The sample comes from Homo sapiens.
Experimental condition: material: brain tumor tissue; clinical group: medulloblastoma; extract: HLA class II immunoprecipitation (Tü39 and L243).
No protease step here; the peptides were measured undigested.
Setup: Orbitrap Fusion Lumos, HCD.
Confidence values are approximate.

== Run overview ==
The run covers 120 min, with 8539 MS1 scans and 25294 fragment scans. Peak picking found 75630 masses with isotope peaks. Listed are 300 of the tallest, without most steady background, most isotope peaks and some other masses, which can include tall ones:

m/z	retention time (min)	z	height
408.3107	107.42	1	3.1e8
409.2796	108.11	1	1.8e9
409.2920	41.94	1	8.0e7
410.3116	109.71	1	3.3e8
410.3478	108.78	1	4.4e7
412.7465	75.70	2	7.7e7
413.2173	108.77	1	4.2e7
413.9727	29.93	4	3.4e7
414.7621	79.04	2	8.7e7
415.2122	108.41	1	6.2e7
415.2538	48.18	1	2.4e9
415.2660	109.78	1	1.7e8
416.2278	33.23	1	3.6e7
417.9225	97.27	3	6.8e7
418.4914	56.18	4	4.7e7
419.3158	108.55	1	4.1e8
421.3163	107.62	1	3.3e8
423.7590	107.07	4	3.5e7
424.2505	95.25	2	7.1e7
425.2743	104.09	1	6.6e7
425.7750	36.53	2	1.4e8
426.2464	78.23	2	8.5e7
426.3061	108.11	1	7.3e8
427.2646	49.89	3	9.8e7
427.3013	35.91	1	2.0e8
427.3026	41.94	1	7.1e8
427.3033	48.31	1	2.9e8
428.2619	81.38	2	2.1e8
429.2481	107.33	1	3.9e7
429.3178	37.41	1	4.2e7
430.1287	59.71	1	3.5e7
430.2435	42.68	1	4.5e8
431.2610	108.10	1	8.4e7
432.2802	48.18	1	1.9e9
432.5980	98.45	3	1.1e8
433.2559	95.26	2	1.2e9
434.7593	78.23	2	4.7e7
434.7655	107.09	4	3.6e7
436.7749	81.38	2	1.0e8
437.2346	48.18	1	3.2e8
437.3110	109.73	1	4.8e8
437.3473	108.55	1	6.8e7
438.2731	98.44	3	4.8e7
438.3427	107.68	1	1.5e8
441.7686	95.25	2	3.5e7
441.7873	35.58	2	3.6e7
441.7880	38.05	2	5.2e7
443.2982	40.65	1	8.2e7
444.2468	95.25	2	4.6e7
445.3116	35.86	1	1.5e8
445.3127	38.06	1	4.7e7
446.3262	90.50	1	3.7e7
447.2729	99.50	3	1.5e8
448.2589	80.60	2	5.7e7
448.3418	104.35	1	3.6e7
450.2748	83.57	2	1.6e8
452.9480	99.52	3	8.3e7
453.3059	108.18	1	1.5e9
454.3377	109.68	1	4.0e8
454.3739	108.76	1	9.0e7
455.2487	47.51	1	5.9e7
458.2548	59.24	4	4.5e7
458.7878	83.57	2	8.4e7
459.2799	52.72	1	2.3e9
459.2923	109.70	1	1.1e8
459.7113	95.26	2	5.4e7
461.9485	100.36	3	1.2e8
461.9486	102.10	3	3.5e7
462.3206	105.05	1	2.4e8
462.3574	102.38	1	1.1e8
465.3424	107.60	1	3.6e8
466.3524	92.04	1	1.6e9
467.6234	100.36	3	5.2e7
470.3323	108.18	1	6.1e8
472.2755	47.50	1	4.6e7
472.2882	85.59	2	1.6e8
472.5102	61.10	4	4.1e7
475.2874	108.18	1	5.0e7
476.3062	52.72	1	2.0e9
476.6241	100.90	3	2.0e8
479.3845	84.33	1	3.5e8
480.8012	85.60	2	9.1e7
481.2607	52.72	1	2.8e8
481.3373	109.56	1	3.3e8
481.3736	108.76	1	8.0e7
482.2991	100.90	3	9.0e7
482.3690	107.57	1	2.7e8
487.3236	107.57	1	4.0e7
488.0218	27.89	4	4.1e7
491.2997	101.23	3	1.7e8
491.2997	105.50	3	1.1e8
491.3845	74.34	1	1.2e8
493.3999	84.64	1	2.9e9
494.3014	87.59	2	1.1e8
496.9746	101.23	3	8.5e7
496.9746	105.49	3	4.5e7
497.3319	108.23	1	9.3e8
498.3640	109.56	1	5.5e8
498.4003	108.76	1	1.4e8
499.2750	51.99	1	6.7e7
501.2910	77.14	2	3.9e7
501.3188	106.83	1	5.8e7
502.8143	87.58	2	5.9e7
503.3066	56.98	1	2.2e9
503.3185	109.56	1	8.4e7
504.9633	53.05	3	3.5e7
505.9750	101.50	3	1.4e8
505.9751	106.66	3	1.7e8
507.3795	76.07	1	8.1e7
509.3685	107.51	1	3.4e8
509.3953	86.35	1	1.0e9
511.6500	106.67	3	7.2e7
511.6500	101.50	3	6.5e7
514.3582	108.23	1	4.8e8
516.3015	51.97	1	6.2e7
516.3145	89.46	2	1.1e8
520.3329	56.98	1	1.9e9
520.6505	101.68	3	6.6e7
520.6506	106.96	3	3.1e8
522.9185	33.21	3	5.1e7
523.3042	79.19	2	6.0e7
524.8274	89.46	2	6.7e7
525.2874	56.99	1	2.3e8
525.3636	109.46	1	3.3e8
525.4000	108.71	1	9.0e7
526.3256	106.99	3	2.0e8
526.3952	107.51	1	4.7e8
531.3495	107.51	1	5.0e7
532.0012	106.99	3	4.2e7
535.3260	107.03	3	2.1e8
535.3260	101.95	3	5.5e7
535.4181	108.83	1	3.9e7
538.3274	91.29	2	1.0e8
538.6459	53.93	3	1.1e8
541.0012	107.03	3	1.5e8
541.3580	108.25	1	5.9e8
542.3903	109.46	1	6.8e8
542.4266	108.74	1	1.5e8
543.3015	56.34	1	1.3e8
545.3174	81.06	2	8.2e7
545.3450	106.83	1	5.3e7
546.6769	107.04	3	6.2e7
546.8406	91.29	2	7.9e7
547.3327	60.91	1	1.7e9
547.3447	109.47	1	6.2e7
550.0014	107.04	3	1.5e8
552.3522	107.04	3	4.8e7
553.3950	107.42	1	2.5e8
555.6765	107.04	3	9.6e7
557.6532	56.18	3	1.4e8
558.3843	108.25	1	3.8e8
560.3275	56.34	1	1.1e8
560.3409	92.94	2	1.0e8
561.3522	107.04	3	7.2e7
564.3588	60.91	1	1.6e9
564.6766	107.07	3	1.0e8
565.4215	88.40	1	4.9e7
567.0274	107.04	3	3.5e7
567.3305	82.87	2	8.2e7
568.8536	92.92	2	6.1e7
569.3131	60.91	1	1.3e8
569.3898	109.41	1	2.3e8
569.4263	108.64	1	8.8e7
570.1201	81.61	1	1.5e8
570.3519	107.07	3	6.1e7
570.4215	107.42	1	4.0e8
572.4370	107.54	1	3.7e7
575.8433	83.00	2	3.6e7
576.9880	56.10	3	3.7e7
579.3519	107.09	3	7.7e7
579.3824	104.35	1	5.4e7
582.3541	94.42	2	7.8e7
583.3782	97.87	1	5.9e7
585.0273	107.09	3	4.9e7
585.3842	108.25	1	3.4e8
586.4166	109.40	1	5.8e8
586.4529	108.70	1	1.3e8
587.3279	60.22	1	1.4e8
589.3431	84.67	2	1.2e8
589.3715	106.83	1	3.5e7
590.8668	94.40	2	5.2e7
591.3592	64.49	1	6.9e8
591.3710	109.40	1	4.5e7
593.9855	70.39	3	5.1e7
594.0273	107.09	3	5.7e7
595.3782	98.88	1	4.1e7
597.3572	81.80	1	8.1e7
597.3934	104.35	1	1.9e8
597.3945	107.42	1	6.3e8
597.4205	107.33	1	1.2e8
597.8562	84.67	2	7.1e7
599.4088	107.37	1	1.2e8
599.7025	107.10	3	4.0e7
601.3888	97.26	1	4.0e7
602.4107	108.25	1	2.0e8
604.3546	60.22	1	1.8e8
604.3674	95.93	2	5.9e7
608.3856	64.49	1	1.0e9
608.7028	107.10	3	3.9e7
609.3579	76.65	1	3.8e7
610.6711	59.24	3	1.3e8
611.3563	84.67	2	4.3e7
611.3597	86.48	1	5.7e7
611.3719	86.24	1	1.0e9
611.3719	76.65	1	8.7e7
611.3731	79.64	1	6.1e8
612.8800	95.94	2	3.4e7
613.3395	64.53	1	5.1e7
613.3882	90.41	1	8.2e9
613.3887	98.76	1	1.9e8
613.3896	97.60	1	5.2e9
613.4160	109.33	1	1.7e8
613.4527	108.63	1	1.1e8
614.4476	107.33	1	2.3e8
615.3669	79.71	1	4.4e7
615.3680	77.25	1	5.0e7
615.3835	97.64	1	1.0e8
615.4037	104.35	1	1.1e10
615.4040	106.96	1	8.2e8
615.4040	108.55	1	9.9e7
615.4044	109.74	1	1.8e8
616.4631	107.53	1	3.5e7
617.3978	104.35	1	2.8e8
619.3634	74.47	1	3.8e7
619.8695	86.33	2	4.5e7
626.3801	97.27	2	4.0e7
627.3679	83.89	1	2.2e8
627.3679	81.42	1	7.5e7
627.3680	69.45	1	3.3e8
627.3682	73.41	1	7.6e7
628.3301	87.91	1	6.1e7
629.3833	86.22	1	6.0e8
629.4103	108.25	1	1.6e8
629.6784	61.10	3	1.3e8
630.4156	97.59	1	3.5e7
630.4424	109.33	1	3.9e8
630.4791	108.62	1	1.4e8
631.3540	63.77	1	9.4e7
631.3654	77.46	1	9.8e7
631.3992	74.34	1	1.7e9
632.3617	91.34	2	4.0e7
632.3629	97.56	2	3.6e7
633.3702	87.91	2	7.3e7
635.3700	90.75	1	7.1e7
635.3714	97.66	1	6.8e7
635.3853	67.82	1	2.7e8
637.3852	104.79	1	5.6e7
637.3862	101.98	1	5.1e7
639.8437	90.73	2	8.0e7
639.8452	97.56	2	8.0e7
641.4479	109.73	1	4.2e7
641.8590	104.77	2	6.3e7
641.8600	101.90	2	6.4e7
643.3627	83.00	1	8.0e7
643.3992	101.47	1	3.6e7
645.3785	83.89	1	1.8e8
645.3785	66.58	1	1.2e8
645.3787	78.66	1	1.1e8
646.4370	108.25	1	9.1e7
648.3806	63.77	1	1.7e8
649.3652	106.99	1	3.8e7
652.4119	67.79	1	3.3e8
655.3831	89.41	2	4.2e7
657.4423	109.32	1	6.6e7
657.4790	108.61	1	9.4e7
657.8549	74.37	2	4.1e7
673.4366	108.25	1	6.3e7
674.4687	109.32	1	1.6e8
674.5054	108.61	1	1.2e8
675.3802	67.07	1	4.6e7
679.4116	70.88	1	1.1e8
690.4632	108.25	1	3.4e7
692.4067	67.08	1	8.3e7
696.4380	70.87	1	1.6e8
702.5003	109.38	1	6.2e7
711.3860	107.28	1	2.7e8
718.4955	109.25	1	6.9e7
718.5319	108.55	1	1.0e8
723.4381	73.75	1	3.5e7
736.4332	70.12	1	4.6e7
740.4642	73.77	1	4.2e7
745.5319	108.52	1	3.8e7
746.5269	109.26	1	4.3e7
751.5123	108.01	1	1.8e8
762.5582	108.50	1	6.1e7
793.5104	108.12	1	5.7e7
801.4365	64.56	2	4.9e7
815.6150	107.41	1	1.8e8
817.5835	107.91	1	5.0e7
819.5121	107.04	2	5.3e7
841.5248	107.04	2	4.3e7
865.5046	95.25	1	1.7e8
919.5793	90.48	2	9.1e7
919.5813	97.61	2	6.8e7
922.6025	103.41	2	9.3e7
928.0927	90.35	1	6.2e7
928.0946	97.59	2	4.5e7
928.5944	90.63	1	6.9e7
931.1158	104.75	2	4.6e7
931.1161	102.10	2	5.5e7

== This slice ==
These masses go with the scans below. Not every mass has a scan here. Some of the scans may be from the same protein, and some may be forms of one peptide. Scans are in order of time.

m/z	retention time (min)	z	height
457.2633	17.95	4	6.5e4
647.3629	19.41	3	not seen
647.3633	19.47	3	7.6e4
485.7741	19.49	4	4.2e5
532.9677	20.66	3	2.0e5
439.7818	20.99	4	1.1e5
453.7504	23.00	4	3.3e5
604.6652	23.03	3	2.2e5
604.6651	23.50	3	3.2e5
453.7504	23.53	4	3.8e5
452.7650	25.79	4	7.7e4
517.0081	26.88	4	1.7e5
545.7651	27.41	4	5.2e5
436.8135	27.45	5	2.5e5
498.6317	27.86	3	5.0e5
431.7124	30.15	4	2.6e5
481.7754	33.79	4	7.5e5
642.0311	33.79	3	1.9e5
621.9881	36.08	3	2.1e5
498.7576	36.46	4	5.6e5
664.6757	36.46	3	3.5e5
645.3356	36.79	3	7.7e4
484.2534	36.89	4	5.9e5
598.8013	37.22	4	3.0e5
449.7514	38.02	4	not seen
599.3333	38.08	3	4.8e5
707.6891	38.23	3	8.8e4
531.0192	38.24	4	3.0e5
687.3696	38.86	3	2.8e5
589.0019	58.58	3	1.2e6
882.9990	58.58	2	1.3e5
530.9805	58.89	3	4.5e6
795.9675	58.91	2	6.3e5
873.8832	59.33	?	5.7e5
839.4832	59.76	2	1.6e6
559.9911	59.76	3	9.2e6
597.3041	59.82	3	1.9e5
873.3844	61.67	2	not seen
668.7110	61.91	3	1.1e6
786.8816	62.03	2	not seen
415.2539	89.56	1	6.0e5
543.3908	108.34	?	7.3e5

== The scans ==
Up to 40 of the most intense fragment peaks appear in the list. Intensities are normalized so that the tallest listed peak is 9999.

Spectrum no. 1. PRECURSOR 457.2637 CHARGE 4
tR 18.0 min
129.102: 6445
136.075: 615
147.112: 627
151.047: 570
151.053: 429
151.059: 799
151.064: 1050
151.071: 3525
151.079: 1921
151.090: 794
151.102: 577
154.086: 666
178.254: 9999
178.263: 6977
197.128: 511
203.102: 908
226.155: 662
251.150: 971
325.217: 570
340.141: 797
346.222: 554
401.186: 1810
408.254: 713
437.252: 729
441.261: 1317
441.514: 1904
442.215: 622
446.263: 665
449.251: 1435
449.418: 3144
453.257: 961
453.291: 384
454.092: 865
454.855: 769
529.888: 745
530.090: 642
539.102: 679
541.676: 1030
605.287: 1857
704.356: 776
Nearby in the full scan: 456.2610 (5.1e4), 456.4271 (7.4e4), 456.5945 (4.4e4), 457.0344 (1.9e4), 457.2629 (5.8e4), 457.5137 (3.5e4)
Annotation: 147.112: y1 +K; 605.287: y5; 704.356: y6 +V; 251.150: b2 +HL; 446.263: b11+++; 129.102: y1-H2O; 346.222: b3-H2O; 441.261: p-CH4SO++++; 441.514: p-CH4SO++++ isotope
Suggested sequence: HLLKNM(+15.99)KKIVDQNTK - 90%
From: Carboxypeptidase E (CPE, P16870)

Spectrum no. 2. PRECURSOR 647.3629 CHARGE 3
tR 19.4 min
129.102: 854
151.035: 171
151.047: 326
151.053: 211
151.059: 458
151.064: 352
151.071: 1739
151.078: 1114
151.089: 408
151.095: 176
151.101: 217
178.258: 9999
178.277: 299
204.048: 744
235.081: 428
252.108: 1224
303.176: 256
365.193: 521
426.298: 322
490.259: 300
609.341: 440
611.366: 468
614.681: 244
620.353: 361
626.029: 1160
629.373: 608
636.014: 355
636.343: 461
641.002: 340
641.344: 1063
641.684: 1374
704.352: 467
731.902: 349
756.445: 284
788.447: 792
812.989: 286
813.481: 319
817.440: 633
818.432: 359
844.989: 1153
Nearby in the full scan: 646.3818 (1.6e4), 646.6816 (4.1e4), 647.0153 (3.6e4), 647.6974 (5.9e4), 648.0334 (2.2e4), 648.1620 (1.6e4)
Annotation: 490.259: y4; 704.352: y6 +VD; 817.440: y7 +I; 731.902: y12++; 788.447: y13++ +L; 844.989: y14++ +L; 252.108: b2 +NH; 365.193: b3 +L; 129.102: y1-H2O; 756.445: y13-CH4SO++; 812.989: y14-CH4SO++; 235.081: b2-NH3; 626.029: p-CH4SO+++; 641.684: p-NH3+++
Suggested sequence: NHLLKNM(+15.99)KKIVDQNTK - 90%
From: Carboxypeptidase E (CPE, P16870)

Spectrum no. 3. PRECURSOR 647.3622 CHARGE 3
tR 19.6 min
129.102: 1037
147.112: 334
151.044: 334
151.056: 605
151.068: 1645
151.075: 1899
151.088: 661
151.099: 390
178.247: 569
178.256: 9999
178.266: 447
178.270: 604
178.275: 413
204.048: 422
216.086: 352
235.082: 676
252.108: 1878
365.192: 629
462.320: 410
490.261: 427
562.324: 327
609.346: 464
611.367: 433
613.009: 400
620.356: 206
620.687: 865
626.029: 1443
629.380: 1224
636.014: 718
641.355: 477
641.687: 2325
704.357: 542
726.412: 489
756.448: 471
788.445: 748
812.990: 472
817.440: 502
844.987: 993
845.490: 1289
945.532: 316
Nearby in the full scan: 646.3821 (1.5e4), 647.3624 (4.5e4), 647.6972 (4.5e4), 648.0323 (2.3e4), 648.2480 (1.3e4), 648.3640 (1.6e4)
Same precursor as scan 2 and at about the same time. The peaks in common include scan 2's b2, b3, y4, y6, y7, y13++ and y14++.
Annotation: 147.112: y1 +K; 490.261: y4 +QNT; 704.357: y6 +VD; 817.440: y7 +I; 945.532: y8 +K; 788.445: y13++; 844.987: y14++ +L; 609.346: y15+++ +H; 252.108: b2 +NH; 365.192: b3 +L; 562.324: b9++; 129.102: y1-H2O; 756.448: y13-CH4SO++; 812.990: y14-CH4SO++; 235.082: b2-NH3; 626.029: p-CH4SO+++; 641.355: p-H2O+++; 641.687: p-NH3+++; 845.490: y14++ isotope
Suggested sequence: NHLLKNM(+15.99)KKIVDQNTK - 90%
From: Carboxypeptidase E (CPE, P16870)

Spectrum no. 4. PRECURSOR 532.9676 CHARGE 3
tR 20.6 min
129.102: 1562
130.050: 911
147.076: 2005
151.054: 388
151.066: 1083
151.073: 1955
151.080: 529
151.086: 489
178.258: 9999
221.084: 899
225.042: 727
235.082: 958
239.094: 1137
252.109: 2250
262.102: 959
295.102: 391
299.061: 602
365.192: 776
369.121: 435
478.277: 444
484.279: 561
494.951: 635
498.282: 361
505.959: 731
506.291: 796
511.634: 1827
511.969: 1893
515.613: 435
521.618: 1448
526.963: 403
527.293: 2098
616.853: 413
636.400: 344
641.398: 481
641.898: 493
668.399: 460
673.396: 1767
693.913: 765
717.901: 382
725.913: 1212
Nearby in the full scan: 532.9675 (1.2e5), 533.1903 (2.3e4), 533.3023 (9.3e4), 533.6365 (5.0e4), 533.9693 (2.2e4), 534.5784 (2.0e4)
Compared with scan 3, the neutral mass is about 343.18 Da lighter. Recurring here: that scan's b2 and b3. Shifted by that mass, divided by the ion's charge: scan 3's y4 to 147.076 (y1 here), y13++ to 616.853 (y10++ here), y14++ to 673.396 (y11++ here), y15+++ to 494.951 (y12+++ here).
Annotation: 147.076: y1 +Q; 262.102: y2 +D; 616.853: y10++; 673.396: y11++ +L; 494.951: y12+++ +H; 252.109: b2 +NH; 365.192: b3 +L; 478.277: b4 +L; 668.399: b11++; 725.913: b12++ +D; 130.050: y1-NH3; 641.398: y11-CH4SO++; 235.082: b2-NH3; 511.634: p-CH4SO+++; 526.963: p-H2O+++; 527.293: p-NH3+++; 511.969: p-CH4SO+++ isotope; 641.898: y11-CH4SO++ isotope
Suggested sequence: NHLLKNM(+15.99)KKIVDQ - 99%
From: Carboxypeptidase E (CPE, P16870)

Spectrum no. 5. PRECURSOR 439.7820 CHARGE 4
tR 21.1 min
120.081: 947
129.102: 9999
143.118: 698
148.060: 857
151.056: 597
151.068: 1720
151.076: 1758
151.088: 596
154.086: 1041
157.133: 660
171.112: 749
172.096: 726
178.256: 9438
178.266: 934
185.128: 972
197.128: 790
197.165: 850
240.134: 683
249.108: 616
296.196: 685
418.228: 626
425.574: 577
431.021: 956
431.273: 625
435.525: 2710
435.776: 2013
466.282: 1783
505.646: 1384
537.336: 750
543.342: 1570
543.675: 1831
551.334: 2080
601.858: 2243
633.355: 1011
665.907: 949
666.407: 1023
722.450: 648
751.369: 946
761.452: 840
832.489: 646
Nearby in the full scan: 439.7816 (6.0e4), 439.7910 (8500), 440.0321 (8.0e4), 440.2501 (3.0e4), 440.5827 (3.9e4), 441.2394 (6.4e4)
Annotation: 148.060: y1 +E; 249.108: y2 +T; 633.355: y5 +KQK; 761.452: y6 +K; 832.489: y7 +A; 466.282: y8++ +V; 551.334: y10++ +GI; 601.858: y11++ +T; 665.907: y12++ +K; 722.450: y13++ +L; 505.646: y14+++ +A; 543.342: y15+++ +L; 296.196: b3-NH3; 435.525: p-NH3++++; 435.776: p-NH3++++ isotope; 543.675: y15+++ isotope; 666.407: y12++ isotope
Suggested sequence: KLALKTGIVAKKQKTE - 99%
From: Telomerase RNA component interacting RNase (TRIR, Q9BQ61)

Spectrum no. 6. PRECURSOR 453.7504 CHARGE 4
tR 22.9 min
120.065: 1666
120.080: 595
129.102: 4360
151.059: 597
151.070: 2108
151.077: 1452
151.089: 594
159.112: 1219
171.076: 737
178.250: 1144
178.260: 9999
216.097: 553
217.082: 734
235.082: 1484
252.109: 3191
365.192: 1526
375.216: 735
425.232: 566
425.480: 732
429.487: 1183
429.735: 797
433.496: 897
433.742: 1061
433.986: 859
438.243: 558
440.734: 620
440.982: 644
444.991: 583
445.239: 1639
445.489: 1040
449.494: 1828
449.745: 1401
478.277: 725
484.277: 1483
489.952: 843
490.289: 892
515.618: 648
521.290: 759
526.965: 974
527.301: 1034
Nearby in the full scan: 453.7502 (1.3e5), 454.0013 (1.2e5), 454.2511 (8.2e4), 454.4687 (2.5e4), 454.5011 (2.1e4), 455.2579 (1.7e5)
Against scan 4, this peptide measures about 215.09 Da heavier. Shared peaks include scan 4's b2, b3 and b4.
Annotation: 120.065: y1 +T; 252.109: b2 +NH; 365.192: b3 +L; 478.277: b4 +L; 375.216: b9+++; 484.277: b12+++ +IVD; 526.965: b13+++ +Q; 216.097: y2-H2O; 217.082: y2-NH3; 235.082: b2-NH3; 449.494: p-NH3++++; 449.745: p-NH3++++ isotope; 527.301: b13+++ isotope
Suggested sequence: NHLLKNM(+15.99)KKIVDQNT - 99%
From: Carboxypeptidase E (CPE, P16870)

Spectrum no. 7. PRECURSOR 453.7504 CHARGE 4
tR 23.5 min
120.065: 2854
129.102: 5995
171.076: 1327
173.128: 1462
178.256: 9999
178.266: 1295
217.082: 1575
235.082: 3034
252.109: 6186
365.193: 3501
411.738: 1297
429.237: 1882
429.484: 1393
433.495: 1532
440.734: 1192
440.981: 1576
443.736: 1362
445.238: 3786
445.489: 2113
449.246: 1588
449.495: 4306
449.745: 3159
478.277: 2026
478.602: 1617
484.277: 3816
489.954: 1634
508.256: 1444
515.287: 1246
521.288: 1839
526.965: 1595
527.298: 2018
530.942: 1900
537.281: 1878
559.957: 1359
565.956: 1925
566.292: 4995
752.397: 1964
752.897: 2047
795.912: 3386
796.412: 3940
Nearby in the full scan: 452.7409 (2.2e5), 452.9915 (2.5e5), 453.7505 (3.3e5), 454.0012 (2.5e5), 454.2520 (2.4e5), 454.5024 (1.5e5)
The same precursor as scan 6. Recurring here: that scan's b2, b3, b4, b12+++, b13+++ and y1.
Annotation: 120.065: y1 +T; 252.109: b2 +NH; 365.193: b3 +L; 478.277: b4 +L; 484.277: b12+++; 526.965: b13+++ +Q; 217.082: y2-NH3; 235.082: b2-NH3; 449.246: p-H2O++++; 449.495: p-NH3++++; 449.745: p-NH3++++ isotope; 527.298: b13+++ isotope
Suggested sequence: NHLLKNM(+15.99)KKIVDQNT - 90%
From: Carboxypeptidase E (CPE, P16870)

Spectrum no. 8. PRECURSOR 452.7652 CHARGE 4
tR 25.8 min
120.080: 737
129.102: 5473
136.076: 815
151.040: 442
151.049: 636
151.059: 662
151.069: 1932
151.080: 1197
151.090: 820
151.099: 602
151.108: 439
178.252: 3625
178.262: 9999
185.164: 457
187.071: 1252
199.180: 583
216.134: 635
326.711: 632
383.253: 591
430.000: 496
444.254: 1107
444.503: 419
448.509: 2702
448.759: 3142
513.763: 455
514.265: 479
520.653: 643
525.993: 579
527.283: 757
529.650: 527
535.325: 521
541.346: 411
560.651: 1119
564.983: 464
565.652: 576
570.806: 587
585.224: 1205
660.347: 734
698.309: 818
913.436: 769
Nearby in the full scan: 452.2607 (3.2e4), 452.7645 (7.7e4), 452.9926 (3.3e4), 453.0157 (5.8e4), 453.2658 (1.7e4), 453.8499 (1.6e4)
Annotation: 585.224: y5; 698.309: y6 +I; 913.436: y8 +SK; 513.763: y9++ +I; 560.651: y15+++; 541.346: b5; 535.325: b14+++; 187.071: y2-H2O; 326.711: b6-NH3++; 383.253: b7-NH3++; 448.509: p-NH3++++; 448.759: p-NH3++++ isotope; 514.265: y9++ isotope
Suggested sequence: KGKNIKIISKIENHEG - 90%
From: Pyruvate kinase PKM (PKM, P14618)

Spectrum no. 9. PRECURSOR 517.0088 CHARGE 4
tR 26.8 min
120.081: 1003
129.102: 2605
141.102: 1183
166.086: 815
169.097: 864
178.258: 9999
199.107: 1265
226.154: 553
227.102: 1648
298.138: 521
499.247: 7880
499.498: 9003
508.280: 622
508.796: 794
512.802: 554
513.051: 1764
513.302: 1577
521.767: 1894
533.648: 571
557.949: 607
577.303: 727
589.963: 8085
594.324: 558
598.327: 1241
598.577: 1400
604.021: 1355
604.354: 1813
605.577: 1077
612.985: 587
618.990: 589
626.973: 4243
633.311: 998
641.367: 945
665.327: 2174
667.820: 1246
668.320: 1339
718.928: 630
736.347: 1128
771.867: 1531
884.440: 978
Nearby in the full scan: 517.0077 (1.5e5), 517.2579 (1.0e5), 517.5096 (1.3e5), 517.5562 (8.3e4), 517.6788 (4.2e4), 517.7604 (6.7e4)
Annotation: 521.767: y9++; 667.820: y11++ +YE; 736.347: y12++ +H; 771.867: y13++ +A; 884.440: y15++ +PK; 589.963: y15+++; 665.327: y17+++ +PE; 499.247: y17++++; 169.097: b2 +AP; 298.138: b3 +E; 594.324: b6 +PKA; 577.303: b6-NH3; 141.102: a2; 499.498: y17++++ isotope; 668.320: y11++ isotope
Suggested sequence: APEPKAHYEPADRAREVE - 90%
From: Mitogen-activated protein kinase kinase kinase kinase 4 (MAP4K4, O95819)

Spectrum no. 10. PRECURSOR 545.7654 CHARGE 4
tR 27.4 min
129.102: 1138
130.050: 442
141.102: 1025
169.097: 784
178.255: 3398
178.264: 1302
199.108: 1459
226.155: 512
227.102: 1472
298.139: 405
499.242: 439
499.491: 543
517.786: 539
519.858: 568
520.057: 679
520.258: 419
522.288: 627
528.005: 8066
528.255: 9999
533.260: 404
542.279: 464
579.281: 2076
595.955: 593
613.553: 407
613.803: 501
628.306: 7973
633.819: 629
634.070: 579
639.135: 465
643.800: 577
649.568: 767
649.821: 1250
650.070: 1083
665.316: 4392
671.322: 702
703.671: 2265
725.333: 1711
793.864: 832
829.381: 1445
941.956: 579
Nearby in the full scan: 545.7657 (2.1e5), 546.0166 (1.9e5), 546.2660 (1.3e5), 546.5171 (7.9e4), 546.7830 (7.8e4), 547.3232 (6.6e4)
Against scan 9, the neutral mass is about 115.03 Da heavier. The peaks in common include that scan's b2 and b3. Shifted by that mass, divided by the ion's charge: scan 9's y9++ to 579.281 (y10++ here), y11++ to 725.333 (y12++ here), y12++ to 793.864 (y13++ here), y13++ to 829.381 (y14++ here), y15++ to 941.956 (y16++ here).
Annotation: 579.281: y10++; 643.800: y11++ +E; 725.333: y12++ +Y; 793.864: y13++ +H; 829.381: y14++ +A; 595.955: y15+++ +K; 941.956: y16++ +P; 628.306: y16+++; 671.322: y17+++ +E; 703.671: y18+++ +P; 528.005: y18++++; 169.097: b2 +AP; 298.139: b3 +E; 141.102: a2; 528.255: y18++++ isotope
Suggested sequence: APEPKAHYEPADRAREVED - 99%
From: Mitogen-activated protein kinase kinase kinase kinase 4 (MAP4K4, O95819)

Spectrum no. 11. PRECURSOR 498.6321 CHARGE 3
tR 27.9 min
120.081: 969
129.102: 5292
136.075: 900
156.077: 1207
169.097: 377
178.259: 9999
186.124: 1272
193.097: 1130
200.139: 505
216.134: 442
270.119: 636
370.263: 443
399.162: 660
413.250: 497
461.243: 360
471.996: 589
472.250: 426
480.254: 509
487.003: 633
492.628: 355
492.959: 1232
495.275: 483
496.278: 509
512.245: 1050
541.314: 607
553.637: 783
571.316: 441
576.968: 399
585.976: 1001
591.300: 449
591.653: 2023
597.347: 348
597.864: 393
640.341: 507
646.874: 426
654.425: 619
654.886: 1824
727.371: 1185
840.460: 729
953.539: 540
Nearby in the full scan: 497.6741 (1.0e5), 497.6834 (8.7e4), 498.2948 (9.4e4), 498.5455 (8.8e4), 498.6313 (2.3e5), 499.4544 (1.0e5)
Annotation: 156.077: y1 +H; 270.119: y2 +N; 399.162: y3 +E; 512.245: y4 +I; 640.341: y5 +K; 727.371: y6 +S; 840.460: y7 +I; 953.539: y8 +I; 597.864: y10++ +IK; 654.886: y11++ +N; 186.124: b2 +GK; 413.250: b4 +NI; 654.425: b6 +KI; 169.097: b2-NH3; 492.628: p-H2O+++; 492.959: p-NH3+++
Suggested sequence: GKNIKIISKIENH - 99%
From: Pyruvate kinase PKM (PKM, P14618)

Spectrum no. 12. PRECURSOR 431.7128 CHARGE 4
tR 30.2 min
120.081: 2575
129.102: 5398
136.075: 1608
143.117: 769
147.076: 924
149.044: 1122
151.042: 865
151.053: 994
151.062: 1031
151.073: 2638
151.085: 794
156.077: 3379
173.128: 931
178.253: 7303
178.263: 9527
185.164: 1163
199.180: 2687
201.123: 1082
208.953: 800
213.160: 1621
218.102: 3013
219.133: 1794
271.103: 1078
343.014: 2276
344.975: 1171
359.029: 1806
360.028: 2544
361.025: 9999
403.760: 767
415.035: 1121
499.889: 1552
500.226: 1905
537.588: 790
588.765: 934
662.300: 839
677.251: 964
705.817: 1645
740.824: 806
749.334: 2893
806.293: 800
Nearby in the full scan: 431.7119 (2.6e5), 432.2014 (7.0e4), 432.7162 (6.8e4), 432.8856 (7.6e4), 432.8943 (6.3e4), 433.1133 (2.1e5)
Annotation: 156.077: y1 +H; 271.103: y2 +D; 677.251: y5 +DQY; 806.293: y6 +E; 588.765: y9++ +KNK; 662.300: y10++ +F; 705.817: y11++ +S; 749.334: y12++ +S; 499.889: y12+++; 537.588: y13+++ +I; 740.824: y12-NH3++; 199.180: a2; 120.081: F immonium; 136.075: Y immonium; 500.226: y12+++ isotope
Suggested sequence: IISSFKNKEDQYDH - 99%
From: Heat shock 70 kDa protein 4 (HSPA4, P34932)

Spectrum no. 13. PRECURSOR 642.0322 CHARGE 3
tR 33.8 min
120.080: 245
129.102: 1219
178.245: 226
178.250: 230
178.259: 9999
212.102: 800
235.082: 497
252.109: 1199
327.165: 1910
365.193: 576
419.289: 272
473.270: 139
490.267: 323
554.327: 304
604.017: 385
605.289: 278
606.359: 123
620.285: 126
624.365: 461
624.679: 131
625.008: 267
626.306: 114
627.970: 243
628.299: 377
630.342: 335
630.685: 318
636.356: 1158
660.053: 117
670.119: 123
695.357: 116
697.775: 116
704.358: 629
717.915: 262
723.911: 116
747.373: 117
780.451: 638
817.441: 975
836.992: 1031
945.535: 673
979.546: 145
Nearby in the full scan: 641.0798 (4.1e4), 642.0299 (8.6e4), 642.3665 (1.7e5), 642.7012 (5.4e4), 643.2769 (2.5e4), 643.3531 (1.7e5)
Compared with scan 3, this peptide measures about 15.99 Da lighter. Shared peaks include that scan's b2, b3, y4, y6, y7 and y8. Shifted by that mass, divided by the ion's charge: scan 3's b9++ to 554.327, y13++ to 780.451, y14++ to 836.992, y15+++ to 604.017.
Annotation: 490.267: y4; 605.289: y5 +D; 704.358: y6 +V; 817.441: y7 +I; 945.535: y8 +K; 473.270: y8++; 723.911: y12++; 780.451: y13++ +L; 836.992: y14++ +L; 604.017: y15+++ +H; 252.109: b2 +NH; 365.193: b3 +L; 979.546: b8; 554.327: b9++ +K; 717.915: b12++ +IVD; 129.102: y1-H2O; 235.082: b2-NH3; 636.356: p-NH3+++
Suggested sequence: NHLLKNMKKIVDQNTK - 99%
From: Carboxypeptidase E (CPE, P16870)

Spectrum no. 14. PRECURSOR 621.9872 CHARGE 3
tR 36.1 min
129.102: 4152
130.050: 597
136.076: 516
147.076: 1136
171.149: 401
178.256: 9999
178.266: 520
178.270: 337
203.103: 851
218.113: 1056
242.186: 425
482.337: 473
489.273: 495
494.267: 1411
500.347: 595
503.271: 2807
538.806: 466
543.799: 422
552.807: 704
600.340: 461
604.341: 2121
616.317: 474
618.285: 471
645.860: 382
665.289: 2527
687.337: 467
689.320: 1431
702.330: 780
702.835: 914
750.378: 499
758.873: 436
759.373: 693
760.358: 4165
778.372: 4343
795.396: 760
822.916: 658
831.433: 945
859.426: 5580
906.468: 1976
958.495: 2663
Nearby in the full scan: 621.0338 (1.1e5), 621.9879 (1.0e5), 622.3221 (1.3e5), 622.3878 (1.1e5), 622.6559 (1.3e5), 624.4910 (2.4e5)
Annotation: 203.103: y2 +PS; 618.285: y6; 689.320: y7 +A; 760.358: y8 +A; 859.426: y9 +V; 958.495: y10 +V; 543.799: y11++ +K; 600.340: y12++ +L; 665.289: b5; 778.372: b6 +L; 906.468: b7 +K; 503.271: b8++ +V; 552.807: b9++ +V; 831.433: b15++; 494.267: b8-H2O++; 822.916: b15-NH3++; 750.378: a6; 616.317: p-NH3+++; 242.186: internal LK; 136.076: Y immonium
Suggested sequence: RESYELKVVAADRGSPS - 90%
From: Protocadherin-1 (PCDH1, Q08174)

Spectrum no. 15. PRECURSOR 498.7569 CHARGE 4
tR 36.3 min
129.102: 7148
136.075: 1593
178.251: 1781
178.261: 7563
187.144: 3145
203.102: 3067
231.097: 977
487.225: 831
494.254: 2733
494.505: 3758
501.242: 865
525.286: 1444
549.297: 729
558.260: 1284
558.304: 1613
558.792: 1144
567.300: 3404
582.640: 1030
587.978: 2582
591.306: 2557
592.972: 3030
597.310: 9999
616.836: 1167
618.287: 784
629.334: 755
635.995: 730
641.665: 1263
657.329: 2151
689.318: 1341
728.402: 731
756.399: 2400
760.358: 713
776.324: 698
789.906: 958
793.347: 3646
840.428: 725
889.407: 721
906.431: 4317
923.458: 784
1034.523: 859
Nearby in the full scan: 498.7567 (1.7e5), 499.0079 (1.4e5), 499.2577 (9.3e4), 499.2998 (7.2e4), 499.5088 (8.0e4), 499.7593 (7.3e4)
Relative to scan 14, the neutral mass is about 128.06 Da heavier. Recurring here: scan 14's y2, y6, y7 and y8. Shifted by that mass, divided by the ion's charge: that scan's b5 to 793.347 (b6 here), b6 to 906.431 (b7 here), b7 to 1034.523 (b8 here), b8++ to 567.300 (b9++ here), b9++ to 616.836 (b10++ here).
Annotation: 203.102: y2 +PS; 618.287: y6; 689.318: y7 +A; 760.358: y8 +A; 789.906: y15++; 501.242: b4; 793.347: b6 +YE; 906.431: b7 +L; 1034.523: b8 +K; 567.300: b9++ +V; 616.836: b10++ +V; 549.297: b14+++; 597.310: b16+++ +GS; 776.324: b6-NH3; 889.407: b7-NH3; 558.792: b9-NH3++; 494.254: p-H2O++++; 494.505: p-NH3++++; 136.075: Y immonium
Suggested sequence: QRESYELKVVAADRGSPS - 99%
From: Protocadherin-1 (PCDH1, Q08174)

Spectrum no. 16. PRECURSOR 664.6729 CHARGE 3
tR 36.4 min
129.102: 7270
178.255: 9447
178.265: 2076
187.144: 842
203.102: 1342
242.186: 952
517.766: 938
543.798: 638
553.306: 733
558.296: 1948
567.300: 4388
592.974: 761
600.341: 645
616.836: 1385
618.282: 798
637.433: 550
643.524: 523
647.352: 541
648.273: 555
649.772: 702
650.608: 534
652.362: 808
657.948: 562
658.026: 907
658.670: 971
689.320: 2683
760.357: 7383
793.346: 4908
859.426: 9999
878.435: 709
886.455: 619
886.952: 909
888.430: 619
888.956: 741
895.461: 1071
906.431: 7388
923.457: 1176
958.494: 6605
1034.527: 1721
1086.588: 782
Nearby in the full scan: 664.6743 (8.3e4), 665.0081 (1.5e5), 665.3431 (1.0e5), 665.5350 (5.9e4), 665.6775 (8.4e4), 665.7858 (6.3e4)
The same neutral mass as scan 15, in a different charge state and at about the same time. The peaks in common include scan 15's b7, b8, b9++, b10++, y2, y6, y7 and y8.
Annotation: 203.102: y2 +PS; 618.282: y6; 689.320: y7 +A; 760.357: y8 +A; 859.426: y9 +V; 958.494: y10 +V; 1086.588: y11 +K; 543.798: y11++; 600.341: y12++ +L; 793.346: b6; 906.431: b7 +L; 1034.527: b8 +K; 517.766: b8++; 567.300: b9++ +V; 616.836: b10++ +V; 895.461: b16++; 558.296: b9-H2O++; 886.455: b16-H2O++; 886.952: b16-NH3++; 878.435: a7; 658.670: p-H2O+++; 242.186: internal LK
Suggested sequence: QRESYELKVVAADRGSPS - 90%
From: Protocadherin-1 (PCDH1, Q08174)

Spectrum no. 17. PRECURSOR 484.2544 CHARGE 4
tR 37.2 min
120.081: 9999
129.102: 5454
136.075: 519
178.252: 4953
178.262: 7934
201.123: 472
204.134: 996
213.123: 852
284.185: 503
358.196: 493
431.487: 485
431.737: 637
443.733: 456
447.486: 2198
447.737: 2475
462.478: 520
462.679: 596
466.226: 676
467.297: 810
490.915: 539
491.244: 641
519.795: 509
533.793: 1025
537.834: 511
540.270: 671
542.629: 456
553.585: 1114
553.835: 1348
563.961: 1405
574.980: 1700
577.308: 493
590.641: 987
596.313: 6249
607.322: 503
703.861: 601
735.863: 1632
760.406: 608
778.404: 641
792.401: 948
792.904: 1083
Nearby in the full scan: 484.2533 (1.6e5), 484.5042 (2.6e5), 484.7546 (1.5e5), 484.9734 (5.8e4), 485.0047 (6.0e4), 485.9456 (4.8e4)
Annotation: 204.134: y2 +KG; 563.961: y14+++; 596.313: y15+++ +P; 447.486: y15++++; 431.737: b7++; 607.322: b10++ +ITH; 490.915: b12+++ +QE; 120.081: F immonium; 447.737: y15++++ isotope
Suggested sequence: FPGREFKITHQEM(+15.99)IKG - 90%
From: Methylthioribulose-1-phosphate dehydratase (APIP, Q96GX9)

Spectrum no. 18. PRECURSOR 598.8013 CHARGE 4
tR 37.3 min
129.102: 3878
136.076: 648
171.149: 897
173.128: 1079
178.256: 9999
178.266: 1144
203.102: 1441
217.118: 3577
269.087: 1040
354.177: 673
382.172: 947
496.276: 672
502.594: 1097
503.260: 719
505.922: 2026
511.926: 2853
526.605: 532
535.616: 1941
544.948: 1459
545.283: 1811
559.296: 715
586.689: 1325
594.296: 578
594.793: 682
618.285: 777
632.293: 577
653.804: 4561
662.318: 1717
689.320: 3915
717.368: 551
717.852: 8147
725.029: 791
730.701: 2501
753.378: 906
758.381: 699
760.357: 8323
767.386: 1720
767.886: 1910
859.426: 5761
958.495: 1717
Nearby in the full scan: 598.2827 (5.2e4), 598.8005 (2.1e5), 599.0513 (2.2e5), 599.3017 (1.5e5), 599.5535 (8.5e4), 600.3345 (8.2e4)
Against scan 15, this peptide measures about 400.18 Da heavier. The peaks in common include that scan's y2, y6, y7 and y8. Moved by the same mass, divided by the ion's charge: that scan's b9++ to 767.386 (b12++ here), b16+++ to 730.701 (b19+++ here).
Annotation: 203.102: y2 +PS; 503.260: y5 +RGS; 618.285: y6 +D; 689.320: y7 +A; 760.357: y8 +A; 859.426: y9 +V; 958.495: y10 +V; 653.804: b10++; 717.852: b11++ +K; 767.386: b12++ +V; 511.926: b12+++; 544.948: b13+++ +V; 730.701: b19+++; 758.381: b12-H2O++; 594.296: p-H2O++++; 136.076: Y immonium; 545.283: b13+++ isotope; 767.886: b12++ isotope
Suggested sequence: DREQRESYELKVVAADRGSPS - 90%
From: Protocadherin-1 (PCDH1, Q08174)

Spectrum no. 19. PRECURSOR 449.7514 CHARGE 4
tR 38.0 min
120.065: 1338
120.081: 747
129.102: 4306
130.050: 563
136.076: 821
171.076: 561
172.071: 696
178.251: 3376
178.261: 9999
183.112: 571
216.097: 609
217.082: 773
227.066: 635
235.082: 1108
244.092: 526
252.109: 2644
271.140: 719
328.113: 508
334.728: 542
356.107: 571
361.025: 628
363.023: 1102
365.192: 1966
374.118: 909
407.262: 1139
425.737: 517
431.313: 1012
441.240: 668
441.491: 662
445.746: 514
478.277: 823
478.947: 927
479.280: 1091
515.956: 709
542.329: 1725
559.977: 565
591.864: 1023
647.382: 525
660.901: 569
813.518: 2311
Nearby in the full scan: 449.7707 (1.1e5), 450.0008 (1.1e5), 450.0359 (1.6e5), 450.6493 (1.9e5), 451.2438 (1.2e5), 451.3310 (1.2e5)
Relative to scan 6, the neutral mass is about 16.00 Da lighter. Recurring here: scan 6's b2, b3, b4 and y1. Moved by the same mass, divided by the ion's charge: that scan's b12+++ to 478.947.
Annotation: 120.065: y1 +T; 252.109: b2 +NH; 365.192: b3 +L; 478.277: b4 +L; 478.947: b12+++; 216.097: y2-H2O; 217.082: y2-NH3; 235.082: b2-NH3; 479.280: b12+++ isotope
Suggested sequence: NHLLKNMKKIVDQNT - 90%
From: Carboxypeptidase E (CPE, P16870)

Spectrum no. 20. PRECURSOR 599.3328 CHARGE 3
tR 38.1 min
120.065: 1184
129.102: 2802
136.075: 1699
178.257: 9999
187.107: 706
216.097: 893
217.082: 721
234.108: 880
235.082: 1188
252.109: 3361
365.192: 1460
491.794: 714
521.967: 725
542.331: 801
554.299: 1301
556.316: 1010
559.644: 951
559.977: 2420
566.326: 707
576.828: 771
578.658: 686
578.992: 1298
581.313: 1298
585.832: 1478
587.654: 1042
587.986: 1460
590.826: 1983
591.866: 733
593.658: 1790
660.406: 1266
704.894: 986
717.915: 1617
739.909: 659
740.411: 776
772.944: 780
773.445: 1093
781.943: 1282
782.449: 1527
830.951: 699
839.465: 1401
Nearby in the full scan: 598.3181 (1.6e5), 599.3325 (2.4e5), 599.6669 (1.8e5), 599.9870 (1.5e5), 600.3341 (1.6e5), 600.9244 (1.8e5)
The same neutral mass as scan 19, in a different charge state and at about the same time. Shared peaks include scan 19's b2, b3 and y1.
Annotation: 120.065: y1 +T; 234.108: y2 +N; 772.944: y13++; 252.109: b2 +NH; 365.192: b3 +L; 660.406: b11++; 717.915: b12++ +D; 781.943: b13++ +Q; 216.097: y2-H2O; 217.082: y2-NH3; 235.082: b2-NH3; 593.658: p-NH3+++; 773.445: y13++ isotope; 782.449: b13++ isotope
Suggested sequence: NHLLKNMKKIVDQNT - 90%
From: Carboxypeptidase E (CPE, P16870)

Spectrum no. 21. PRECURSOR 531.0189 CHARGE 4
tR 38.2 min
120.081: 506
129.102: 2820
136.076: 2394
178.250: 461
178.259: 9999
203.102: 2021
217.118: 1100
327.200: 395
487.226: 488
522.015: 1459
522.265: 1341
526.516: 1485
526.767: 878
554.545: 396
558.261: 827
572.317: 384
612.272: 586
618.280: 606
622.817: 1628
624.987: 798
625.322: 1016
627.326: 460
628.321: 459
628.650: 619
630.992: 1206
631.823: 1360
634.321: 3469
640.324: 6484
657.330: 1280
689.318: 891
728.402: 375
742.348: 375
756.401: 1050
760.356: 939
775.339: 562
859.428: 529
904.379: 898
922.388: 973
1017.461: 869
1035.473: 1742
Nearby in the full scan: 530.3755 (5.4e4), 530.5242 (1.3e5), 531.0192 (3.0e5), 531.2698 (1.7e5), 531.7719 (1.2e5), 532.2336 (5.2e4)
Compared with scan 15, the neutral mass is about 129.05 Da heavier. Shared peaks include scan 15's y2, y6, y7 and y8. Moved by the same mass, divided by the ion's charge: that scan's b6 to 922.388 (b7 here), b7 to 1035.473 (b8 here), b9++ to 631.823 (b10++ here), b16+++ to 640.324 (b17+++ here).
Annotation: 203.102: y2 +PS; 618.280: y6; 689.318: y7 +A; 760.356: y8 +A; 859.428: y9 +V; 922.388: b7; 1035.473: b8 +L; 631.823: b10++ +KV; 640.324: b17+++; 742.348: y8-H2O; 612.272: b5-H2O; 775.339: b6-H2O; 904.379: b7-H2O; 1017.461: b8-H2O; 622.817: b10-H2O++; 526.516: p-H2O++++; 526.767: p-NH3++++; 136.076: Y immonium
Suggested sequence: EQRESYELKVVAADRGSPS - 90%
From: Protocadherin-1 (PCDH1, Q08174)

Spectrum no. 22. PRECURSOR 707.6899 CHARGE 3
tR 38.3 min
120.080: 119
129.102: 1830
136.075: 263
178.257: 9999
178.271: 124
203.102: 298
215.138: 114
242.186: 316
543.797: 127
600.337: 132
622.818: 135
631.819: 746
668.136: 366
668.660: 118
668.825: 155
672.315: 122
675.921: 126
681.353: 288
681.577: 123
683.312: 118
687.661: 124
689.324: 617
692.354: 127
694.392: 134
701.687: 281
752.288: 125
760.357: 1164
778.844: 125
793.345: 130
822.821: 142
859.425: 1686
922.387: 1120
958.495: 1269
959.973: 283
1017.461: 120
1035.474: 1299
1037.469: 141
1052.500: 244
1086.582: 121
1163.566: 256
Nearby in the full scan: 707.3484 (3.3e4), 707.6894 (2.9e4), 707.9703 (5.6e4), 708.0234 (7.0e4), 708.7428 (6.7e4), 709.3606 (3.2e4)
Same neutral mass as scan 21, at another charge and at about the same time. Shared peaks include that scan's b7, b8, b10++, y2, y7, y8 and y9.
Annotation: 203.102: y2 +PS; 689.324: y7; 760.357: y8 +A; 859.425: y9 +V; 958.495: y10 +V; 1086.582: y11 +K; 543.797: y11++; 600.337: y12++ +L; 793.345: b6; 922.387: b7 +E; 1035.474: b8 +L; 1163.566: b9 +K; 631.819: b10++ +V; 681.353: b11++ +V; 959.973: b17++; 1017.461: b8-H2O; 622.818: b10-H2O++; 701.687: p-H2O+++; 242.186: internal LK; 136.075: Y immonium
Suggested sequence: EQRESYELKVVAADRGSPS - 90%
From: Protocadherin-1 (PCDH1, Q08174)

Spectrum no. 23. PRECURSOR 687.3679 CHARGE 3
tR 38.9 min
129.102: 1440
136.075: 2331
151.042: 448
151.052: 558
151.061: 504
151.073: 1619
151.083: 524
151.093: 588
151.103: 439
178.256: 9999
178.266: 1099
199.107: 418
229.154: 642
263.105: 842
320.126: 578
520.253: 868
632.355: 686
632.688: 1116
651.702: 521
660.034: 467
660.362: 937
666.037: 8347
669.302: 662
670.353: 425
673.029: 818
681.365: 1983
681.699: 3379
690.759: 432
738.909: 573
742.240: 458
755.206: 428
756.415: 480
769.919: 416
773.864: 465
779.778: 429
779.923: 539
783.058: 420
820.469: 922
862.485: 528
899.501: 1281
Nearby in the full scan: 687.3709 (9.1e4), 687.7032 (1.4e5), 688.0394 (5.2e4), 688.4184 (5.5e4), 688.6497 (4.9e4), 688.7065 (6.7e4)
Annotation: none made
Suggested sequence: no reliable match

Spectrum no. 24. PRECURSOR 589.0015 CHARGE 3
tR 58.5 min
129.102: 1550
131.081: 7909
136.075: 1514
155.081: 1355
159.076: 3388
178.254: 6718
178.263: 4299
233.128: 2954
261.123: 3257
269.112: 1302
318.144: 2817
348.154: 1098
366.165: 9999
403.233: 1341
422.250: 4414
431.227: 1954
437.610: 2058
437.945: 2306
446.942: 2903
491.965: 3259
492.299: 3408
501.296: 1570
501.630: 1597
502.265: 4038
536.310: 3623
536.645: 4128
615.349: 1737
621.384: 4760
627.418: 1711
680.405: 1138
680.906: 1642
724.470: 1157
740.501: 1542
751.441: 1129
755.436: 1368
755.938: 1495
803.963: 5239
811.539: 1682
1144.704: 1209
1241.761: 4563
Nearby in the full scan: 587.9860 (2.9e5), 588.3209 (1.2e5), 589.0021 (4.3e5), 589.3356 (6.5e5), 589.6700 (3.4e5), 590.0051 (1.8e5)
Annotation: 269.112: y2 +YS; 366.165: y3 +P; 755.436: y14++; 803.963: y15++ +P; 536.310: y15+++; 159.076: b2 +SA; 348.154: y3-H2O; 131.081: a2; 318.144: internal PGY; 431.227: internal PGYL; 502.265: internal PGYLA; 615.349: internal PGYLAI; 136.075: Y immonium; 536.645: y15+++ isotope; 755.938: y14++ isotope
Suggested sequence: SAPGYLAITKKVAVPYS - 90%
From: Carboxypeptidase E (CPE, P16870)

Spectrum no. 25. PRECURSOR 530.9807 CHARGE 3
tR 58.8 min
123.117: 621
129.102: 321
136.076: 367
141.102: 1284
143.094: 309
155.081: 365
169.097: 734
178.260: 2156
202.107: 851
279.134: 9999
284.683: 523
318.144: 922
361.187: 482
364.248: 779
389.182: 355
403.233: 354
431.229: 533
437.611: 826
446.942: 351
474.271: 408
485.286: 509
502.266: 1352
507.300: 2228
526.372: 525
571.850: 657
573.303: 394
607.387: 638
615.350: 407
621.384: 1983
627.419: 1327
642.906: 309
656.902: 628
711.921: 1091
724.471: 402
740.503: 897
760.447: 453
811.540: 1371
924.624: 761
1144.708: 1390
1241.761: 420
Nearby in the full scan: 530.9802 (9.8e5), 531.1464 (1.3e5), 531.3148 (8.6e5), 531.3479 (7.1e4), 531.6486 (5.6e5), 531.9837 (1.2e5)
Annotation: 279.134: y2 +PY; 711.921: y13++; 760.447: y14++ +P; 507.300: y14+++; 169.097: b2 +AP; 389.182: b4 +GY; 502.266: b5 +L; 573.303: b6 +A; 571.850: b11++; 656.902: b13++ +AV; 431.229: y4-H2O; 141.102: a2; 361.187: a4; 474.271: a5; 155.081: internal PG; 318.144: internal PGY; 615.350: internal PGYLAI; 136.076: Y immonium
Suggested sequence: APGYLAITKKVAVPY - 95%
From: Carboxypeptidase E (CPE, P16870)

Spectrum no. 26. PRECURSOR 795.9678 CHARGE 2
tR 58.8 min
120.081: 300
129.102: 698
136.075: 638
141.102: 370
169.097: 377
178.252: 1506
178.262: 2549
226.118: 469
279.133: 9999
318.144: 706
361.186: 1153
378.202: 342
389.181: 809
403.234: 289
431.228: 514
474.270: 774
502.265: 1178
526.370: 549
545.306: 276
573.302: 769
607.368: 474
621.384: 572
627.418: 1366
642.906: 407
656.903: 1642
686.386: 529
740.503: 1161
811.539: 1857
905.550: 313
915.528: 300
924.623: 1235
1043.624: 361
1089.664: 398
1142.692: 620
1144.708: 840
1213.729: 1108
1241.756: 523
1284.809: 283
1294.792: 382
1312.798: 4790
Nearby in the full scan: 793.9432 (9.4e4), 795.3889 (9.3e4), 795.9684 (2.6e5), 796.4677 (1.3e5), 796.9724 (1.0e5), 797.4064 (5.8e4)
The same neutral mass as scan 25, in a different charge state and at about the same time. The peaks in common include scan 25's b2, b4, b5, b6, b13++ and y2.
Annotation: 279.133: y2 +PY; 378.202: y3 +V; 905.550: y8; 1089.664: y10 +AI; 169.097: b2 +AP; 226.118: b3 +G; 389.181: b4 +Y; 502.265: b5 +L; 573.302: b6 +A; 686.386: b7 +I; 915.528: b9 +TK; 1043.624: b10 +K; 1142.692: b11 +V; 1213.729: b12 +A; 607.368: b12++; 1312.798: b13 +V; 656.903: b13++; 431.228: y4-H2O; 1294.792: b13-H2O; 141.102: a2; 361.186: a4; 474.270: a5; 545.306: a6; 1284.809: a13; 318.144: internal PGY; 136.075: Y immonium
Suggested sequence: APGYLAITKKVAVPY - 99%
From: Carboxypeptidase E (CPE, P16870)

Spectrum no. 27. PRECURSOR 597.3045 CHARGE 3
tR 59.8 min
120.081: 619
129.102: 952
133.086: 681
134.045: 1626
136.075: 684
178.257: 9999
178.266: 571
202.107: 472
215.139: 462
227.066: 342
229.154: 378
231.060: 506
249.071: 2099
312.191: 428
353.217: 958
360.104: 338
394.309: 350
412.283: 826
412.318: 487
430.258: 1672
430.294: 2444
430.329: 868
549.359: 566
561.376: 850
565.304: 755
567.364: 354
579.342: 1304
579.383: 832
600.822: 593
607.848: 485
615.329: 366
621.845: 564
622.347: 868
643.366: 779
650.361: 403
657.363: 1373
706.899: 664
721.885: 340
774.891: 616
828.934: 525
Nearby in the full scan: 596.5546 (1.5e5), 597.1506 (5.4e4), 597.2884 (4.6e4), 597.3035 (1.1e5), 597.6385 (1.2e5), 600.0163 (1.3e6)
Annotation: 134.045: y1 +D; 249.071: y2 +D; 615.329: b5; 565.304: b10++; 621.845: b11++ +L; 657.363: b12++ +A; 706.899: b13++ +V; 828.934: b15++ +ED; 231.060: y2-H2O; 360.104: y3-H2O; 120.081: F immonium
Suggested sequence: VPRDFKLSDALAVEDD - 90%
From: Kinectin (KTN1, Q86UP2)

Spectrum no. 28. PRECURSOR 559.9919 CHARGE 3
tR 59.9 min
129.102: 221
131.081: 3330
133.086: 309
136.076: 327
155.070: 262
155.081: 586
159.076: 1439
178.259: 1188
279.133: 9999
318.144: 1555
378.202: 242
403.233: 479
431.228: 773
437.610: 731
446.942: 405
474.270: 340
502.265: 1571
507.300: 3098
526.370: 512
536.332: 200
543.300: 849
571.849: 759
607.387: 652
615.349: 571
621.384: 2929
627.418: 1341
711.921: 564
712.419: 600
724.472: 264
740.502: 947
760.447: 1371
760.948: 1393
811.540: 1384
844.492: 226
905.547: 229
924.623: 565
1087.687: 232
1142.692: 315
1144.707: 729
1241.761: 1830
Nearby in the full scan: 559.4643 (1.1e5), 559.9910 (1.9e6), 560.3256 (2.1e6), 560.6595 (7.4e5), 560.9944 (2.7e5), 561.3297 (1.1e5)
Relative to scan 24, this peptide measures about 87.03 Da lighter. The peaks in common include that scan's b2. Moved by the same mass, divided by the ion's charge: scan 24's y3 to 279.133 (y2 here), y14++ to 711.921 (y13++ here), y15++ to 760.447 (y14++ here), y15+++ to 507.300 (y14+++ here).
Annotation: 279.133: y2 +PY; 378.202: y3 +V; 905.547: y8; 711.921: y13++; 760.447: y14++ +P; 507.300: y14+++; 159.076: b2 +SA; 431.228: y4-H2O; 536.332: y10-H2O++; 131.081: a2; 318.144: internal PGY; 502.265: internal PGYLA; 615.349: internal PGYLAI; 136.076: Y immonium; 712.419: y13++ isotope; 760.948: y14++ isotope
Suggested sequence: SAPGYLAITKKVAVPY - 90%
From: Carboxypeptidase E (CPE, P16870)

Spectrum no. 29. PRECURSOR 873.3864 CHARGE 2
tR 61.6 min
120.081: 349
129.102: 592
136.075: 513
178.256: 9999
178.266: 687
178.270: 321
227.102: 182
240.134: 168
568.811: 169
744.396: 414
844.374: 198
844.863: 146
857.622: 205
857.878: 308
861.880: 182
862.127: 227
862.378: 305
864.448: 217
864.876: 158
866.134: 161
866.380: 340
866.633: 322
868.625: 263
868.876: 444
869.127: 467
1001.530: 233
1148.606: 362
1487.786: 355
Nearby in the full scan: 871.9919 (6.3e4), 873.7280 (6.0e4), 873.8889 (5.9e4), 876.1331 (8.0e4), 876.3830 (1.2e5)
Annotation: none made
Suggested sequence: none found

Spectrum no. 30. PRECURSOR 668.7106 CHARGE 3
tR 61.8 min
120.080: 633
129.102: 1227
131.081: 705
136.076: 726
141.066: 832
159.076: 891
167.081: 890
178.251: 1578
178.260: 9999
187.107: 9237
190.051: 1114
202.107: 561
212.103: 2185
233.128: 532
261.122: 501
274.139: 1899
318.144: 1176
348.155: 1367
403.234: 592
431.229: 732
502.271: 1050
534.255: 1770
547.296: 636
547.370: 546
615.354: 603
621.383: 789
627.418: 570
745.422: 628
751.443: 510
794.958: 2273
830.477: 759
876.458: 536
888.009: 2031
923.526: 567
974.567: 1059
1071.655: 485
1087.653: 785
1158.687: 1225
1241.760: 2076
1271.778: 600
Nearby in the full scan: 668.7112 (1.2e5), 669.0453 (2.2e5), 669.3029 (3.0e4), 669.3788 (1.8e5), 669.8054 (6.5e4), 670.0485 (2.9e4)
Annotation: 187.107: y2 +PA; 274.139: y3 +S; 534.255: y5 +PY; 888.009: y17++; 923.526: y18++ +A; 159.076: b2 +AS; 830.477: y16-H2O++; 141.066: b2-H2O; 212.103: b3-H2O; 131.081: a2; 318.144: internal PGY; 348.155: internal PYS; 431.229: internal PGYL; 615.354: internal PGYLAI; 136.076: Y immonium
Suggested sequence: ASAPGYLAITKKVAVPYSPA - 90%
From: Carboxypeptidase E (CPE, P16870)

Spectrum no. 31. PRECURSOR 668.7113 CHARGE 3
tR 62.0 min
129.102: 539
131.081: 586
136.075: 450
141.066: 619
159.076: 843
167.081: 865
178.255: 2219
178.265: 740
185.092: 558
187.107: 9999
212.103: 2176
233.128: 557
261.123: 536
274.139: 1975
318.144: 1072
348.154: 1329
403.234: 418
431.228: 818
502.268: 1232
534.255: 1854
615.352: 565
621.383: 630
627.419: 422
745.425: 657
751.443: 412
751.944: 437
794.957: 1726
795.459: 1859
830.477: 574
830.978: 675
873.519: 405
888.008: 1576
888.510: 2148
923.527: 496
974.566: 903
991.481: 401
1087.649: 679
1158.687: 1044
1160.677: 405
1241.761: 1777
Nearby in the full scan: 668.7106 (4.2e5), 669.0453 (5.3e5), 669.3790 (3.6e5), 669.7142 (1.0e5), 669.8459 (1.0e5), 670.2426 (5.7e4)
Same precursor as scan 30 and at about the same time. Shared peaks include that scan's b2, y2, y3, y5, y17++ and y18++.
Annotation: 187.107: y2 +PA; 274.139: y3 +S; 534.255: y5 +PY; 888.008: y17++; 923.527: y18++ +A; 159.076: b2 +AS; 830.477: y16-H2O++; 141.066: b2-H2O; 212.103: b3-H2O; 131.081: a2; 167.081: internal SP-H2O; 185.092: internal SP; 233.128: internal PY-CO; 261.123: internal PY; 318.144: internal PGY; 348.154: internal PYS; 431.228: internal PGYL; 502.268: internal PGYLA; 615.352: internal PGYLAI; 136.075: Y immonium; 830.978: y16-H2O++ isotope; 888.510: y17++ isotope
Suggested sequence: ASAPGYLAITKKVAVPYSPA - 90%
From: Carboxypeptidase E (CPE, P16870)

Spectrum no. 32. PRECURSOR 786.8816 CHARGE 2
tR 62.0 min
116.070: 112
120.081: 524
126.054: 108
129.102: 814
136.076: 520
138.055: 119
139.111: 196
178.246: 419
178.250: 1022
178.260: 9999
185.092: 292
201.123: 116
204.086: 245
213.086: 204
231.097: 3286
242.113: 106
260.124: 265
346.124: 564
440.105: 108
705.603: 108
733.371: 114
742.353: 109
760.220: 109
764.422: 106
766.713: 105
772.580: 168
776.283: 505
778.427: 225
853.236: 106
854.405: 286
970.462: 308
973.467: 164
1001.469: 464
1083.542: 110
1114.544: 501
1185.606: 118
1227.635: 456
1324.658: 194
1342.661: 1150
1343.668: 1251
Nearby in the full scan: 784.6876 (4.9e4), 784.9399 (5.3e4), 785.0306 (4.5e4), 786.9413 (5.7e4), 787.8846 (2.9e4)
Annotation: 231.097: y2 +PD; 346.124: y3 +D; 260.124: b3 +TGT; 854.405: b8; 1001.469: b9 +F; 1114.544: b10 +L; 1227.635: b11 +L; 1342.661: b12 +D; 213.086: y2-H2O; 242.113: b3-H2O; 1324.658: b12-H2O; 973.467: a9; 120.081: F immonium; 1343.668: b12 isotope
Suggested sequence: TGTLSQEHFLLDPD - 90%
From: Aminopeptidase N (ANPEP, P15144)

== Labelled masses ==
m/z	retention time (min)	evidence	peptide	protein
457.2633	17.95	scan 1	HLLKNM(+15.99)KKIVDQNTK	CPE
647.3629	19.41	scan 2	NHLLKNM(+15.99)KKIVDQNTK	CPE
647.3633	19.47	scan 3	NHLLKNM(+15.99)KKIVDQNTK	CPE
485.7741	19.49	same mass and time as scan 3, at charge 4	NHLLKNM(+15.99)KKIVDQNTK	CPE
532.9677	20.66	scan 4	NHLLKNM(+15.99)KKIVDQ	CPE
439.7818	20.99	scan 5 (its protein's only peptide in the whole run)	KLALKTGIVAKKQKTE	TRIR (rests on one peptide)
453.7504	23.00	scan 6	NHLLKNM(+15.99)KKIVDQNT	CPE
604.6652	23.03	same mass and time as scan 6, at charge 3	NHLLKNM(+15.99)KKIVDQNT	CPE
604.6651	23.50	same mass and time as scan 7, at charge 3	NHLLKNM(+15.99)KKIVDQNT	CPE
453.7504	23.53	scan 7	NHLLKNM(+15.99)KKIVDQNT	CPE
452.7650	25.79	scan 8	KGKNIKIISKIENHEG	PKM
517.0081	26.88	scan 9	APEPKAHYEPADRAREVE	MAP4K4
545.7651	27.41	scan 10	APEPKAHYEPADRAREVED	MAP4K4
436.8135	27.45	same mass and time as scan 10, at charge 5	APEPKAHYEPADRAREVED	MAP4K4
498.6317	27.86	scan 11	GKNIKIISKIENH	PKM
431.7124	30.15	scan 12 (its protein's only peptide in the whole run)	IISSFKNKEDQYDH	HSPA4 (rests on one peptide)
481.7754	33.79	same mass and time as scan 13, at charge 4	NHLLKNMKKIVDQNTK	CPE
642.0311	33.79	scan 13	NHLLKNMKKIVDQNTK	CPE
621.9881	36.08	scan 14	RESYELKVVAADRGSPS	PCDH1
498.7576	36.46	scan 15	QRESYELKVVAADRGSPS	PCDH1
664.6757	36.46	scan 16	QRESYELKVVAADRGSPS	PCDH1
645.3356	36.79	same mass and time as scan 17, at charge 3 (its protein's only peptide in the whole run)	FPGREFKITHQEM(+15.99)IKG	APIP (rests on one peptide)
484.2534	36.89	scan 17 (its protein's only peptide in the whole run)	FPGREFKITHQEM(+15.99)IKG	APIP (rests on one peptide)
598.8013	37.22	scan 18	DREQRESYELKVVAADRGSPS	PCDH1
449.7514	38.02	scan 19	NHLLKNMKKIVDQNT	CPE
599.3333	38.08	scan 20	NHLLKNMKKIVDQNT	CPE
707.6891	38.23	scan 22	EQRESYELKVVAADRGSPS	PCDH1
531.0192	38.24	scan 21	EQRESYELKVVAADRGSPS	PCDH1
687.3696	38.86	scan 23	unknown	-
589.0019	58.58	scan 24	SAPGYLAITKKVAVPYS	CPE
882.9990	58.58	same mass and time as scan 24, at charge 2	SAPGYLAITKKVAVPYS	CPE
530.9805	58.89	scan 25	APGYLAITKKVAVPY	CPE
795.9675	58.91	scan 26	APGYLAITKKVAVPY	CPE
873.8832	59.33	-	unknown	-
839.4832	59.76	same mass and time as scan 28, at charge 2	SAPGYLAITKKVAVPY	CPE
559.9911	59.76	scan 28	SAPGYLAITKKVAVPY	CPE
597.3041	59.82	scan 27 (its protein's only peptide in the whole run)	VPRDFKLSDALAVEDD	KTN1 (rests on one peptide)
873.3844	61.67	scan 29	unknown	-
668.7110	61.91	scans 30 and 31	ASAPGYLAITKKVAVPYSPA	CPE
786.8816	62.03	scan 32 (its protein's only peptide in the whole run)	TGTLSQEHFLLDPD	ANPEP (rests on one peptide)
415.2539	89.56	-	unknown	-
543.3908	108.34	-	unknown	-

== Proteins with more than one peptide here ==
- Scans 1, 2, 3, 4, 6, 7, 13, 19, 20, 24, 25, 26, 28, 30 and 31: 8 peptides of Carboxypeptidase E (CPE, P16870). These scans cover residues 209-224 and 423-442 of its 476 residues.
- Scans 8 and 11: 2 peptides of Pyruvate kinase PKM (PKM, P14618). These scans cover residues 261-276 of its 531 residues.
- Scans 9 and 10: 2 peptides of Mitogen-activated protein kinase kinase kinase kinase 4 (MAP4K4, O95819). These scans cover residues 553-571 of its 1239 residues.
- Scans 14, 15, 16, 18, 21 and 22: 4 peptides of Protocadherin-1 (PCDH1, Q08174). These scans cover residues 571-591 of its 1060 residues.